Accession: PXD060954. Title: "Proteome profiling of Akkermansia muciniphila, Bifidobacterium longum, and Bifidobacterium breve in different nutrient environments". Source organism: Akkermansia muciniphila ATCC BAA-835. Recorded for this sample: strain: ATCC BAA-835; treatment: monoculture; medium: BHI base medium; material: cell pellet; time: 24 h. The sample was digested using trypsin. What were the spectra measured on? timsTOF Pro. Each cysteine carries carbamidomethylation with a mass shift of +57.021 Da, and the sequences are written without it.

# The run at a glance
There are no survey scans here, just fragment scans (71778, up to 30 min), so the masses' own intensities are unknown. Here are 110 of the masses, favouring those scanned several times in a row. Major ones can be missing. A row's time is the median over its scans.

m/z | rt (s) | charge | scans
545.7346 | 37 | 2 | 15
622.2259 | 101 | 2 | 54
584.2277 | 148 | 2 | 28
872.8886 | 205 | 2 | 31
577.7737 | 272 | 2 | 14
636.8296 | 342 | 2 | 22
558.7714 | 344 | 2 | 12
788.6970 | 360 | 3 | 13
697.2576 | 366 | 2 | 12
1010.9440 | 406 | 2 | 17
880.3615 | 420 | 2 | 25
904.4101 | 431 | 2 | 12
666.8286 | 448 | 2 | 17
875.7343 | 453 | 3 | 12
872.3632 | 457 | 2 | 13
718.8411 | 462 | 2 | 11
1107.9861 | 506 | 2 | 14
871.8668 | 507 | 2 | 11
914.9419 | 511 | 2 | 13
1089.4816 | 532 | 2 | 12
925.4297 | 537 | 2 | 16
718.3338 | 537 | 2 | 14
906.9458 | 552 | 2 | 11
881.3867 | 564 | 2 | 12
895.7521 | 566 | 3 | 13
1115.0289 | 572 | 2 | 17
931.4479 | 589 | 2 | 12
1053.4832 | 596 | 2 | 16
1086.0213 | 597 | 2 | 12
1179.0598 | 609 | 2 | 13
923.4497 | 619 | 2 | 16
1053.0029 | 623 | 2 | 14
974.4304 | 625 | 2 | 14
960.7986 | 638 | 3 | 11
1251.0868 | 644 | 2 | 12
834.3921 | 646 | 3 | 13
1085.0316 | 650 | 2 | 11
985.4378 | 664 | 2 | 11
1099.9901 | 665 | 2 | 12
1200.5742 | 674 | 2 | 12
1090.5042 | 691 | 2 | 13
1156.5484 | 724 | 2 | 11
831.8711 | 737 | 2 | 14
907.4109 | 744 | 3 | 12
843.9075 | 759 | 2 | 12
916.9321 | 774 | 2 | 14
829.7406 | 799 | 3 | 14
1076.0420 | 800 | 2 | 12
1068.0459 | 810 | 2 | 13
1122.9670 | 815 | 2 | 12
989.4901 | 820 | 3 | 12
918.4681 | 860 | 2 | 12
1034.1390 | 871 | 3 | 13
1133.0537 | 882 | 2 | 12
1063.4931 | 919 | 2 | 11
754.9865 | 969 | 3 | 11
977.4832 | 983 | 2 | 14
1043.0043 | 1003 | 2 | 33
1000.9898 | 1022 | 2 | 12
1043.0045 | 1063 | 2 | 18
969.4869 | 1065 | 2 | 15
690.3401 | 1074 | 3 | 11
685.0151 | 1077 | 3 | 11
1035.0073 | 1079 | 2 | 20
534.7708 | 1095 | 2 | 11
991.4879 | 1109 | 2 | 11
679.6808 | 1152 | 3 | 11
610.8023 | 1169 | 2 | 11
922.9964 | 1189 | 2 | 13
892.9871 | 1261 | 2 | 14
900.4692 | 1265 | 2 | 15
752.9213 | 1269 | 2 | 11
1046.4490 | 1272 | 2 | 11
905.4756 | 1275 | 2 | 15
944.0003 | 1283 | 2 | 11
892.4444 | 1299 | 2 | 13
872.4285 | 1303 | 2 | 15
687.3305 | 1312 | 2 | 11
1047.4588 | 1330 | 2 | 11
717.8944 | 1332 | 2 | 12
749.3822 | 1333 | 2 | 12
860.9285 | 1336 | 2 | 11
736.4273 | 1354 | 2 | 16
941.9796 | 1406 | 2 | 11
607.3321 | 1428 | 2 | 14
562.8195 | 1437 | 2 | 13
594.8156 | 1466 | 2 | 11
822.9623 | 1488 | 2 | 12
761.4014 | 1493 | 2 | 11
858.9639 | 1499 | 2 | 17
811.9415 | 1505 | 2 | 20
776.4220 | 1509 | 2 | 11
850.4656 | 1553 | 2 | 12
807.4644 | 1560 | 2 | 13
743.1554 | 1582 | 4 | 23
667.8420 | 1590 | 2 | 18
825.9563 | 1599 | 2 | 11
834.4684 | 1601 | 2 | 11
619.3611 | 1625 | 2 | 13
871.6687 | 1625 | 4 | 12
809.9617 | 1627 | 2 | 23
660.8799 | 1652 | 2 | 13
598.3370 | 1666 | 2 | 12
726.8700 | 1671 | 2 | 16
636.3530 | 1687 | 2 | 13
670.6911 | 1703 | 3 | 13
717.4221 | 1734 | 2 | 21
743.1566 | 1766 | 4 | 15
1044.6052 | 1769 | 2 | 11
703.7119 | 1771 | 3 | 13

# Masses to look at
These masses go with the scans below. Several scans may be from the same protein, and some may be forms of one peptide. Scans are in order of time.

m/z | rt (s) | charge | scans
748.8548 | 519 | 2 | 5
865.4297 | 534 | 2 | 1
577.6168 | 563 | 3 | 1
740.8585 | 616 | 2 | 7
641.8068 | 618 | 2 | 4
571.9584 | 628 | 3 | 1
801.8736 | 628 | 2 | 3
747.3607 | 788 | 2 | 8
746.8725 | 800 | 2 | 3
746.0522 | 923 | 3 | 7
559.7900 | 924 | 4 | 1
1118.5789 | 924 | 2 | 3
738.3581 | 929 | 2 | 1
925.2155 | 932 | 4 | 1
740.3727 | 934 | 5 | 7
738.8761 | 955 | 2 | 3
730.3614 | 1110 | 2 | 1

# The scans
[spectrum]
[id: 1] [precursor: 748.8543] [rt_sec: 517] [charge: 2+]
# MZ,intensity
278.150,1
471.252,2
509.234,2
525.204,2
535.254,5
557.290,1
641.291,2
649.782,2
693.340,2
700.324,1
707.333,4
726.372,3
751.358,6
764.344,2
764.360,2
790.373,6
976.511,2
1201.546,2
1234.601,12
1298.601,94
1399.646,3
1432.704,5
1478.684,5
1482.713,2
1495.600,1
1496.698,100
Top candidate: PTPPNAEPSAPGSM(ox)K
Confidence: 0.45
Runners-up: PTPPNAEPSAP(ox)GSMK - 0.40
The fragments leave the site open.
Identified fragments (top candidate):
ion	m/z
precursor	1496.698
y13	1298.601
y13-CH4SO	1234.601
y8	790.373
y5	535.254
b7	707.333
y14	1399.646
y8-CH4SO	726.372
y12	1201.546
internal-PPNAE	509.234
y13-NH3++	641.291
y5-CH4SO	471.252
b3-H2O	278.150
y14++	700.324

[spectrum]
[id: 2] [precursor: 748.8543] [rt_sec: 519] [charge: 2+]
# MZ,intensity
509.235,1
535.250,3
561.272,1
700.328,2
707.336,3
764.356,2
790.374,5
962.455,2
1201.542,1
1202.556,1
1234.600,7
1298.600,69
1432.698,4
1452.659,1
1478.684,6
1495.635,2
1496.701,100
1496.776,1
Top candidate: PTPPNAEPSAPGSM(ox)K
Confidence: 0.50
Runners-up: PTPPNAEPSAP(ox)GSMK - 0.35
The fragments leave the site open.
Identified fragments (top candidate):
ion	m/z
precursor	1496.701
y13	1298.600
y13-CH4SO	1234.600
y8	790.374
b7	707.336
y5	535.250
b10	962.455
y14++	700.328
internal-PPNAE	509.235
y12 13C	1202.556
y12	1201.542

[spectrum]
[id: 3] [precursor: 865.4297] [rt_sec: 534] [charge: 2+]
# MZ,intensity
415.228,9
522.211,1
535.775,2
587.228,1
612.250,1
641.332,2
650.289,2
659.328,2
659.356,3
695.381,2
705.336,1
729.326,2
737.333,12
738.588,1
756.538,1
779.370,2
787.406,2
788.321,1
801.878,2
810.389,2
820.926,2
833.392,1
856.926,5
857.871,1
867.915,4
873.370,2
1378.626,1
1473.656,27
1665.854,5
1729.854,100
Top candidate: KKPPM(ox)EDSAAPFPNGK
Confidence: 0.60
Identified fragments:
ion	m/z
precursor	1729.854
y14	1473.656
y14++	737.333
y4	415.228
precursor-NH3++	856.926
y6	659.356
y14-CH4SO++	705.336

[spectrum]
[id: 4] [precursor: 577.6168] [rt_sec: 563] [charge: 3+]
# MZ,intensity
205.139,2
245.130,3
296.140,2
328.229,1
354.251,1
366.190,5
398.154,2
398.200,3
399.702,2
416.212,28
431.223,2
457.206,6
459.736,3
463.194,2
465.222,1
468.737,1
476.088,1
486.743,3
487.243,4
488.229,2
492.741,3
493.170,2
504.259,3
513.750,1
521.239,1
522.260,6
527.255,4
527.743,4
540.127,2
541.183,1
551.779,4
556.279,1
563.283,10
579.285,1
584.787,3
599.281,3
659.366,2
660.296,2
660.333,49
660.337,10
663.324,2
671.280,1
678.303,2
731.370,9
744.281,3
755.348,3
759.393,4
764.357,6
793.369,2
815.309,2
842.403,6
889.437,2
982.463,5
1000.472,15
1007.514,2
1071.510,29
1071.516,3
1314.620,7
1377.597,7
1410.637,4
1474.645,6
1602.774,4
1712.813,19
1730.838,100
Top candidate: KKPPM(ox)EDSAAPFPN(deam)GK
Confidence: 0.95
Identified fragments:
ion	m/z
precursor	1730.838
y4	416.212
b9	1000.472
y5	563.283
y6	660.337
y7	731.370
y13	1377.597
b7	842.403
b14++	764.357
y14	1474.645
internal-PFPN(deam)	457.206
y7++	366.190
b9-H2O	982.463
b10-NH3++	527.743
b10-H2O++	527.255
b10	1071.516
b11++	584.787
b14-H2O++	755.348
y4-H2O	398.200
y9	889.437
b10-CH4SO	1007.514
y15-NH3++	793.369
b8++	465.222
b3	354.251

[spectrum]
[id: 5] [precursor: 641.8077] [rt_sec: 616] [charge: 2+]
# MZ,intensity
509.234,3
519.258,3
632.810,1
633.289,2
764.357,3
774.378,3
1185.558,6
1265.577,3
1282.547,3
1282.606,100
Top candidate: PPNAEPSAPGSMK
Confidence: 0.90
Identified fragments:
ion	m/z
precursor	1282.606
y12	1185.558
y5	519.258
b8	764.357
y8	774.378
b5	509.234
precursor-NH3++	633.289

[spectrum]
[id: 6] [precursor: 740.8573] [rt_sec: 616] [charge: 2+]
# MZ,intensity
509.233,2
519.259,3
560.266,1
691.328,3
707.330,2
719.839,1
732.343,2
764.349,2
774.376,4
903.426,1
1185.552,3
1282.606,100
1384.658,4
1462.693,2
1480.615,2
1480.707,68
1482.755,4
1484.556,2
Relative to scan 5, the neutral mass is about 198.10 Da heavier. Shared peaks include scan 5's y5, y8 and y12. Moved by the same mass: scan 5's b5 to 707.330 (b7 here).
Top candidate: PTPPNAEPSAPGSMK
Confidence: 0.90
Identified fragments:
ion	m/z
y13	1282.606
precursor	1480.707
y8	774.376
y12	1185.552
y5	519.259
internal-PPNAE	509.233
precursor-NH3++	732.343
b7	707.330
y9	903.426

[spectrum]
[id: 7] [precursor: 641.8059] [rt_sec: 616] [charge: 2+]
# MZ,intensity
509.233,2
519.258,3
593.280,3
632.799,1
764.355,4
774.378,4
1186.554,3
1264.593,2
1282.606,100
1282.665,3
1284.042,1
Same precursor as scan 5 and at about the same time. Shared peaks include that scan's b5, b8, y5 and y8.
Top candidate: PPNAEPSAPGSMK
Confidence: 0.90
Identified fragments:
ion	m/z
precursor	1282.606
b8	764.355
y8	774.378
y5	519.258
y12++	593.280
b5	509.233
precursor-H2O++	632.799

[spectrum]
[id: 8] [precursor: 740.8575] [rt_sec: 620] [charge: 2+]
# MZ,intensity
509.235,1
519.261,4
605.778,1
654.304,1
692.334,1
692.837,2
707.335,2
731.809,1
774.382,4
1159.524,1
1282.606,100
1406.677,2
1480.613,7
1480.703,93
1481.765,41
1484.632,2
Same precursor as scan 6 and at about the same time. Recurring here: that scan's b7, y5, y8 and y13.
Top candidate: PTPPNAEPSAPGSMK
Confidence: 0.80
Identified fragments:
ion	m/z
y13	1282.606
precursor	1480.703
y5	519.261
y8	774.382
y14++ 13C	692.837
b7	707.335
y14++	692.334
internal-PPNAE	509.235

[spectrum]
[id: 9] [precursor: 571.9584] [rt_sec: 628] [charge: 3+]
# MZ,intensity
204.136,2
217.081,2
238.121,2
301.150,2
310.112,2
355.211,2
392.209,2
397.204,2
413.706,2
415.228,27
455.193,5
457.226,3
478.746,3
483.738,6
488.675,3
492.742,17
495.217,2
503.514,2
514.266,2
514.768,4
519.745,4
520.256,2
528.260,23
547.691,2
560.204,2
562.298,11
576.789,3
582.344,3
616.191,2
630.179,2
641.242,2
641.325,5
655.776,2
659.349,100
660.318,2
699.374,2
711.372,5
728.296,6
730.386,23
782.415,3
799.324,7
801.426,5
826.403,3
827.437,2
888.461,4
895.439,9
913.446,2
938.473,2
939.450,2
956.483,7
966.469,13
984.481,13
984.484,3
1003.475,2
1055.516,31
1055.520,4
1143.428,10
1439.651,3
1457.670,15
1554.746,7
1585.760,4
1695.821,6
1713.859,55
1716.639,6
Top candidate: KKPPMEDSAAPFPNGK
Confidence: 0.99
Identified fragments:
ion	m/z
y6	659.349
precursor	1713.859
y4	415.228
y7	730.386
b10++	528.260
b9++	492.742
y14	1457.670
b9	984.481
b9-H2O	966.469
y5	562.298
b8-H2O	895.439
a9	956.483
b9-H2O++	483.738
b12-H2O++	641.325
y8	801.426
b6	711.372
internal-PPME	455.193
y9	888.461
b10-NH3++	519.745
y15	1585.760
b10	1055.520
b11++	576.789
b8++	457.226
y14-H2O	1439.651
b5	582.344
b7	826.403
b8	913.446
b7++	413.706
y3-NH3	301.150
y10	1003.475
y2	204.136
internal-PMEDS	560.204

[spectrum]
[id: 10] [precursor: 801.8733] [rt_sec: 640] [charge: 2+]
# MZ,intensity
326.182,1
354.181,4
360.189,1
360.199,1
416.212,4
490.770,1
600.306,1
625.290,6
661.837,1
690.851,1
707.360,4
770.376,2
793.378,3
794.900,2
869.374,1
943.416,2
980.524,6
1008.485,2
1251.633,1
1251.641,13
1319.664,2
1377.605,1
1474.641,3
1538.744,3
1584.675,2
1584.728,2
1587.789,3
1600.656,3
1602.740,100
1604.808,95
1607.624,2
Top candidate: unassigned

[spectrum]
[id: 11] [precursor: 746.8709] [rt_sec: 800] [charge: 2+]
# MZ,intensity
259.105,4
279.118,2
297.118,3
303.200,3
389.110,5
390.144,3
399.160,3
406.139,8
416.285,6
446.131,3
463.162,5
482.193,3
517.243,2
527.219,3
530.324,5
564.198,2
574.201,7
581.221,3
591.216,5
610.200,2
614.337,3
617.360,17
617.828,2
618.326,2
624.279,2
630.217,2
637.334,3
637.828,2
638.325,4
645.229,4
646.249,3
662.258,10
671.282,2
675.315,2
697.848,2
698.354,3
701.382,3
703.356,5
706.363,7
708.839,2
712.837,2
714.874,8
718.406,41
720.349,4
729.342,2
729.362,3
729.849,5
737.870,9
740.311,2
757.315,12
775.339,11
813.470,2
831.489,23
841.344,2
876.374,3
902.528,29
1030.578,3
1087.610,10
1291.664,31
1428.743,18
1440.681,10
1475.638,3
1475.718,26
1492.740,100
Top candidate: SNGM(ox)GQALTSNLGVK
Confidence: 0.99
Identified fragments:
ion	m/z
precursor	1492.740
y7	718.406
y13	1291.664
y9	902.528
y8	831.489
y6	617.360
b8	775.339
b7	662.258
y11	1087.610
precursor-H2O++	737.870
b4	406.139
precursor-CH4SO++	714.874
y4	416.285
b6	591.216
y14++	703.356
b5	463.162
b4-NH3	389.110
y5	530.324
b3	259.105
b7-NH3	645.229
y13-NH3++ 13C	638.325
b5-NH3	446.131
b6-CH4SO	527.219
b5-CH4SO	399.160
b9	876.374
y3	303.200
y7-NH3	701.382
y10	1030.578
y13-H2O++	637.334
internal-GM(ox)GQ	390.144
y13-NH3++	637.828
y12++ 13C	618.326
y12++	617.828
y8-H2O	813.470

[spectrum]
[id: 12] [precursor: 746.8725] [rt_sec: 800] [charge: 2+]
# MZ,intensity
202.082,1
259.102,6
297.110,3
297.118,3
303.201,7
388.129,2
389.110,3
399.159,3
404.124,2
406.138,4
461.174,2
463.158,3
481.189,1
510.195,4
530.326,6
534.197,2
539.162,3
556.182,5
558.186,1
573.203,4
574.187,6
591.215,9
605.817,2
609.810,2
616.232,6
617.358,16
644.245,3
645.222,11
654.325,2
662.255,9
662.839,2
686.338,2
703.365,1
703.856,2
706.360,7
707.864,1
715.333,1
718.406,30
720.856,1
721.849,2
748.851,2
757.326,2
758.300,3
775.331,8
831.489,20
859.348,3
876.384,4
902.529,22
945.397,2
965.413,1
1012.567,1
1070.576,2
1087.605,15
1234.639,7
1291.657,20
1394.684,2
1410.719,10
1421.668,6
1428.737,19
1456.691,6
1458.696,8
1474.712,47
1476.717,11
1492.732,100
Same precursor as scan 11 and at about the same time. Recurring here: scan 11's y3, y5, y6, y7, y8, y9, y11 and y13.
Top candidate: SNGM(ox)GQALTSNLGVK
Confidence: 0.99
Identified fragments:
ion	m/z
precursor	1492.732
y7	718.406
y9	902.529
y13	1291.657
y8	831.489
y6	617.358
y11	1087.605
b7-NH3	645.222
b6	591.215
b7	662.255
b8	775.331
y12	1234.639
y3	303.201
y5	530.326
b6-NH3	574.187
b3	259.102
b9	876.384
b4	406.138
b6-H2O	573.203
b5-CH4SO	399.159
b4-NH3	389.110
b9-NH3	859.348
b7-H2O	644.245
b5	463.158
b10-H2O	945.397
b4-H2O	388.129
b8-H2O	757.326
y11-NH3	1070.576
b2	202.082
y10-H2O	1012.567

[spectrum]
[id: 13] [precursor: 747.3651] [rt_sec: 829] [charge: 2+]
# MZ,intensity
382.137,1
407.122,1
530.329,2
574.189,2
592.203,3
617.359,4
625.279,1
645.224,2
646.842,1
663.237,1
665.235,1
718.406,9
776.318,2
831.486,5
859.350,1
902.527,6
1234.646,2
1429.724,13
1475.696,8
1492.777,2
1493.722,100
Relative to scan 12, the neutral mass is about 0.99 Da heavier. Recurring here: that scan's y5, y6, y7, y8, y9 and y12. Shifted by that mass: scan 12's b4 to 407.122, b6 to 592.203, b7 to 663.237, b8 to 776.318.
Top candidate: SN(deam)GM(ox)GQALTSNLGVK
Confidence: 0.95
Identified fragments:
ion	m/z
precursor	1493.722
y7	718.406
y9	902.527
y8	831.486
y6	617.359
b6	592.203
b8	776.318
y12	1234.646
y5	530.329
b7-H2O	645.224
b6-H2O	574.189
b4	407.122
b7	663.237
b9-H2O	859.350

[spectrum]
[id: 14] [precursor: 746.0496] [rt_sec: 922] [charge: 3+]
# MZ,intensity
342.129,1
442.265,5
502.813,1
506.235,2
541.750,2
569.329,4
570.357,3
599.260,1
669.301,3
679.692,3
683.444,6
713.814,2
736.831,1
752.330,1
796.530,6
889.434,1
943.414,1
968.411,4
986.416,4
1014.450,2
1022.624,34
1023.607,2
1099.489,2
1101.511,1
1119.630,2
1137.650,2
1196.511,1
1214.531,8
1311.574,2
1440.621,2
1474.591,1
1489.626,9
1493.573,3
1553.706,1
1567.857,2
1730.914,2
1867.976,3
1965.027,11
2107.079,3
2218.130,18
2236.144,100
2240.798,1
Top candidate: EAAPHYTDTIDPELIKPTPK
Confidence: 0.99
Identified fragments:
ion	m/z
precursor	2236.144
y9	1022.624
y17	1965.027
b11	1214.531
y6	683.444
y7	796.530
y4	442.265
y10++	569.329
b9	986.416
b9-H2O	968.411
y5	570.357
b6	669.301
y16	1867.976
b13	1440.621
y14	1567.857
b5	506.235
y10-H2O	1119.630
y15	1730.914
y10	1137.650
b12	1311.574
b14	1553.706
internal-DPE	342.129
b16-NH3++	889.434
b7-H2O	752.330
b11-H2O	1196.511
y9-H2O++	502.813

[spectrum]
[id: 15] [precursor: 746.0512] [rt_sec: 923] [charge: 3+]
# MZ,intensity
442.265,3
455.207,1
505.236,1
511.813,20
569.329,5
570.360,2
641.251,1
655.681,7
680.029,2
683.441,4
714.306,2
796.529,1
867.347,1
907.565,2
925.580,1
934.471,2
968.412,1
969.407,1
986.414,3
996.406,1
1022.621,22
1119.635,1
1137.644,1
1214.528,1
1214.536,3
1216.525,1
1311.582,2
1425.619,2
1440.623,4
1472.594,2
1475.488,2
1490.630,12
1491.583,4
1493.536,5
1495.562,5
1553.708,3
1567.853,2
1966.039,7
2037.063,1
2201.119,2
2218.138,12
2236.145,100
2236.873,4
The same precursor as scan 14 and at about the same time. Recurring here: that scan's y4, y5, y6, y7, y9, y10, y10++ and y14.
Top candidate: EAAPHYTDTIDPELIKPTPK
Confidence: 0.90
Identified fragments:
ion	m/z
precursor	2236.145
y9	1022.621
y9++	511.813
y17+++	655.681
y10++	569.329
b13	1440.623
y6	683.441
y4	442.265
b11	1214.536
b9	986.414
b14	1553.708
y14	1567.853
y8-H2O	907.565
y5	570.360
b12	1311.582
y10-H2O	1119.635
y10	1137.644
b9-H2O 13C	969.407
b9-H2O	968.412
y8	925.580
y7	796.529

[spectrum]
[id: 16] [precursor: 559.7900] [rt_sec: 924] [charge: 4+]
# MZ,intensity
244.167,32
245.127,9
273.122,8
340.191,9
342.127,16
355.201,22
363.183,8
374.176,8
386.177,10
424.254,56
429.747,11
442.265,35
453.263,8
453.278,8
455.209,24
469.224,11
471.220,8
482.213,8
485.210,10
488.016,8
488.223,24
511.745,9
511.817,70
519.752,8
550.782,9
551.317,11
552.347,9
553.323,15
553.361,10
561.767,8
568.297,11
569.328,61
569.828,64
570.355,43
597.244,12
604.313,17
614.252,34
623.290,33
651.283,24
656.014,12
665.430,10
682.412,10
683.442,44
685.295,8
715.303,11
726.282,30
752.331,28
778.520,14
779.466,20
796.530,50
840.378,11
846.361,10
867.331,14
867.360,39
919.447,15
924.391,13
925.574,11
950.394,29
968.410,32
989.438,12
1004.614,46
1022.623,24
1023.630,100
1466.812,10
Same neutral mass as scan 15, in a different charge state and at about the same time. The peaks in common include that scan's y4, y5, y6, y7, y8, y9, y9++ and y10++.
Top candidate: EAAPHYTDTIDPELIKPTPK
Confidence: 0.90
Identified fragments:
ion	m/z
y9++	511.817
y10++ 13C	569.828
y10++	569.328
y4-H2O	424.254
y7	796.530
y9-H2O	1004.614
y6	683.442
y5	570.355
b8-H2O	867.360
y4	442.265
internal-PHYTD	614.252
y2	244.167
b9-H2O	968.410
b7-H2O	752.331
b5-H2O	488.223
y9	1022.623
b6-H2O	651.283
internal-DPE	342.127
y7-H2O	778.520
internal-PHYTDT	715.303
y8	925.574
y13	1466.812
y6-H2O	665.430
y5-H2O	552.347

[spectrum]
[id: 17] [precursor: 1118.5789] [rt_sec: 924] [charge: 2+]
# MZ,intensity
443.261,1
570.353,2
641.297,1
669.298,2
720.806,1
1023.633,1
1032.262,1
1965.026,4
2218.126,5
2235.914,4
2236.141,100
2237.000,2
Same neutral mass as scan 14, at another charge and at about the same time. Shared peaks include scan 14's b6, y5 and y17.
Top candidate: EAAPHYTDTIDPELIKPTPK
Confidence: 0.60
Identified fragments:
ion	m/z
precursor	2236.141
y17	1965.026
b6	669.298
y5	570.353
b13++	720.806

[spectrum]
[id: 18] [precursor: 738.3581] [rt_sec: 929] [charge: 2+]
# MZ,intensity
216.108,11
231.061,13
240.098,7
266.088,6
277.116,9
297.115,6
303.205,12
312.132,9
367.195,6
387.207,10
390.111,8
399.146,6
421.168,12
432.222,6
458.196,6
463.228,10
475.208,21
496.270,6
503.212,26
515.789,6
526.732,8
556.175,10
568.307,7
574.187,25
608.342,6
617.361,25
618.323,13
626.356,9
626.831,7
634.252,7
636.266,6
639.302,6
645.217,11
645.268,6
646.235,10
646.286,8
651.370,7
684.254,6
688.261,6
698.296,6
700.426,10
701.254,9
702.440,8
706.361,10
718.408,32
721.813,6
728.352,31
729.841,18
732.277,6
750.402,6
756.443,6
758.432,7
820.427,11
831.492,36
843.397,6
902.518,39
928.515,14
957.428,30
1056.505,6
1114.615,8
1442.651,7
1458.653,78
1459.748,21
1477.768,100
Top candidate: SN(-nh3)GM(ox)GQALTSNLGVK
Confidence: 0.25
Runners-up: SNGM(ox)GQ(-nh3)ALTSNLGVK - 0.15
The fragments leave the site open.
Identified fragments (top candidate):
ion	m/z
y9	902.518
y8	831.492
y7	718.408
y6	617.361
b6	574.187
precursor-NH3++	729.841
y3	303.205
precursor-CH4SO++	706.361
b6-H2O	556.175
y10++	515.789

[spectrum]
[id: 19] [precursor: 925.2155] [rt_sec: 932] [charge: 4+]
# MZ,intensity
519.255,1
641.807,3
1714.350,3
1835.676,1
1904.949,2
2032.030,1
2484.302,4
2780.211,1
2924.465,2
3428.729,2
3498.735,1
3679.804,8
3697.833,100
Top candidate: EAAPHYTDTIDPELIKPTPKPTPPNAEPSAPGSMK
Confidence: 0.60
Identified fragments:
ion	m/z
precursor	3697.833
y24	2484.302
y13++	641.807
b27	2924.465
y20	2032.030
y5	519.255

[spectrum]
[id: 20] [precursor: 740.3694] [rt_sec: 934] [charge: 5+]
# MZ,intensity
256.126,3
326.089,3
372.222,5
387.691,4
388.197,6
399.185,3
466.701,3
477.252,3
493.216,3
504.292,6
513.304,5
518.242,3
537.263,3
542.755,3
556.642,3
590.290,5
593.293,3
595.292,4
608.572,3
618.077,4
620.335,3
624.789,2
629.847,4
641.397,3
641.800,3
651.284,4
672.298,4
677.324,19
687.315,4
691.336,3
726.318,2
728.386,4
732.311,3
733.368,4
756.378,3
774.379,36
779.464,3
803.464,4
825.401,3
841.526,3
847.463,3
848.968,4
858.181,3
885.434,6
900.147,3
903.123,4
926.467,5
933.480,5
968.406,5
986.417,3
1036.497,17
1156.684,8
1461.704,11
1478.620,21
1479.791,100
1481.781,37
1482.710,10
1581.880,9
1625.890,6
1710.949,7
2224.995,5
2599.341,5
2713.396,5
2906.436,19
Top candidate: EAAPHYTDTIDPELIKPTPKPTPPNAEPSAPGSMK
Confidence: 0.60
Identified fragments:
ion	m/z
y8	774.379
b27-H2O	2906.436
y7	677.324
b19-H2O++	1036.497
y25	2599.341
y6	590.290
b9-H2O	968.406
y8++	387.691
b6-H2O	651.284
y12++	593.293
b9	986.417
y8-H2O	756.378
y13++	641.800
internal-PSA	256.126

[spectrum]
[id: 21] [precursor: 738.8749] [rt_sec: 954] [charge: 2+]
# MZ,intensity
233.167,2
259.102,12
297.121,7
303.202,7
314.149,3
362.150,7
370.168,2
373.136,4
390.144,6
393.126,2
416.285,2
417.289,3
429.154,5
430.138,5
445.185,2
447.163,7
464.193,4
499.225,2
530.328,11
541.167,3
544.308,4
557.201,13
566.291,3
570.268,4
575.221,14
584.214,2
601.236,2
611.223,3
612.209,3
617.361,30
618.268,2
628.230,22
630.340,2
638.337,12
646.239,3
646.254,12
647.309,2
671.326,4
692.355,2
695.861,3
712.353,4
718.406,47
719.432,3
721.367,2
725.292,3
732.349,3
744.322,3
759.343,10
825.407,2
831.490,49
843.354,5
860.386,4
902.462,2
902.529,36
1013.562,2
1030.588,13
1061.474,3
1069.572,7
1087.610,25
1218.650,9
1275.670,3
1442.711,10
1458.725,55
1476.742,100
Compared with scan 11, the neutral mass is about 15.99 Da lighter. The peaks in common include scan 11's y4, y5, y6, y7, y8, y9, y10 and y11. Moved by the same mass: scan 11's b4 to 390.144, b5 to 447.163, b6 to 575.221, b7 to 646.254, b8 to 759.343.
Top candidate: SNGMGQALTSNLGVK
Confidence: 0.99
Identified fragments:
ion	m/z
precursor	1476.742
y8	831.490
y7	718.406
y9	902.529
y6	617.361
y11	1087.610
b6	575.221
y10	1030.588
y13++	638.337
b3	259.102
b7	646.254
y5	530.328
b8	759.343
y12	1218.650
y3	303.202
a4	362.150
b5	447.163
b4	390.144
b5-NH3	430.138
b5-H2O	429.154
b9-NH3	843.354
y11++	544.308
b9	860.386
y13	1275.670
b11	1061.474
a7	618.268
y10-NH3	1013.562
y4	416.285

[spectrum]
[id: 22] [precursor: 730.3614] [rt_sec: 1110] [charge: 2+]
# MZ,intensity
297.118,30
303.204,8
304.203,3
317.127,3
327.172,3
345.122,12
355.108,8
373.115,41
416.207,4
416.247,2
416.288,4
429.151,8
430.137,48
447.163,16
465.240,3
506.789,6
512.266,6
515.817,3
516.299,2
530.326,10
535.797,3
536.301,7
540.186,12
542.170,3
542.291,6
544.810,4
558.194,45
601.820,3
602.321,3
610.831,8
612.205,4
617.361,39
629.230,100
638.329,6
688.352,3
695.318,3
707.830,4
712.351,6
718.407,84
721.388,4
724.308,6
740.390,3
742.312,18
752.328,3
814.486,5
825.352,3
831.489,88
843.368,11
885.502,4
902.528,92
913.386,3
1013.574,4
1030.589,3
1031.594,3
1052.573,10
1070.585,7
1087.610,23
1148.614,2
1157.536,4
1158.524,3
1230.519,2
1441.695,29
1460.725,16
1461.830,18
Against scan 21, this peptide measures about 17.03 Da lighter. Shared peaks include scan 21's y5, y6, y7, y8, y9, y10, y11 and y13++. Shifted by that mass: scan 21's b4 to 373.115, b5 to 430.137, b6 to 558.194, b7 to 629.230, b8 to 742.312.
Top candidate: SN(-nh3)GMGQALTSNLGVK
Confidence: 0.70
Identified fragments:
ion	m/z
b7	629.230
y9	902.528
y8	831.489
y7	718.407
b5	430.137
b6	558.194
b4	373.115
y6	617.361
y11	1087.610
b8	742.312
a4	345.122
b6-H2O	540.186
b9	843.368
y5	530.326
b4-H2O	355.108
y3	303.204
y11-NH3	1070.585
b8-H2O	724.308
y13++	638.329
y10-H2O++	506.789
y4	416.288
b7-NH3	612.205
y10-NH3	1013.574
b12	1157.536
y9-NH3	885.502
y10 13C	1031.594
y11-NH3++	535.797
b9-H2O	825.352
y10	1030.589
internal-MGQ	317.127
y8++	416.247

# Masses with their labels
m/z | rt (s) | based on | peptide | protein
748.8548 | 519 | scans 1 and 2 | PTPPNAEPSAPGSM(ox)K (site uncertain) | Catalase (B2UPA8)
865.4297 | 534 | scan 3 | KKPPM(ox)EDSAAPFPNGK (uncertain) | Catalase (B2UPA8), if the peptide is right
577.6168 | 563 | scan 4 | KKPPM(ox)EDSAAPFPN(deam)GK | Catalase (B2UPA8)
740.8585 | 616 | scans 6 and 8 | PTPPNAEPSAPGSMK | Catalase (B2UPA8)
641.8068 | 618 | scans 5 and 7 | PPNAEPSAPGSMK | Catalase (B2UPA8)
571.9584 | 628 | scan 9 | KKPPMEDSAAPFPNGK | Catalase (B2UPA8)
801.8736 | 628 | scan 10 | not assigned | -
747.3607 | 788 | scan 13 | SN(deam)GM(ox)GQALTSNLGVK | Catalase (B2UPA8)
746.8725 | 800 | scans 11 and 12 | SNGM(ox)GQALTSNLGVK | Catalase (B2UPA8)
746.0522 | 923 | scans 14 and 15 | EAAPHYTDTIDPELIKPTPK | Catalase (B2UPA8)
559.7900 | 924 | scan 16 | EAAPHYTDTIDPELIKPTPK | Catalase (B2UPA8)
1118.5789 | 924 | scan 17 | EAAPHYTDTIDPELIKPTPK (uncertain) | Catalase (B2UPA8), if the peptide is right
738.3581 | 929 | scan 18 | SN(-nh3)GM(ox)GQALTSNLGVK (only a guess) | Catalase (B2UPA8), if the peptide is right
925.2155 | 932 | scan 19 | EAAPHYTDTIDPELIKPTPKPTPPNAEPSAPGSMK (uncertain) | Catalase (B2UPA8), if the peptide is right
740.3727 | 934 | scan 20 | EAAPHYTDTIDPELIKPTPKPTPPNAEPSAPGSMK (uncertain) | Catalase (B2UPA8), if the peptide is right
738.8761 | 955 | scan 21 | SNGMGQALTSNLGVK | Catalase (B2UPA8)
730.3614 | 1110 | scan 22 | SN(-nh3)GMGQALTSNLGVK (uncertain) | Catalase (B2UPA8), if the peptide is right

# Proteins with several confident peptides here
- Scans 1, 2, 4, 5, 6, 7, 9, 11, 12, 13, 14, 15, 16 and 21: 5 peptides of Catalase (Amuc_2070, B2UPA8). These scans cover residues 4-54 and 71-85 of its 751 residues. Scans 3, 8, 17, 18, 19, 20 and 22 may belong here too.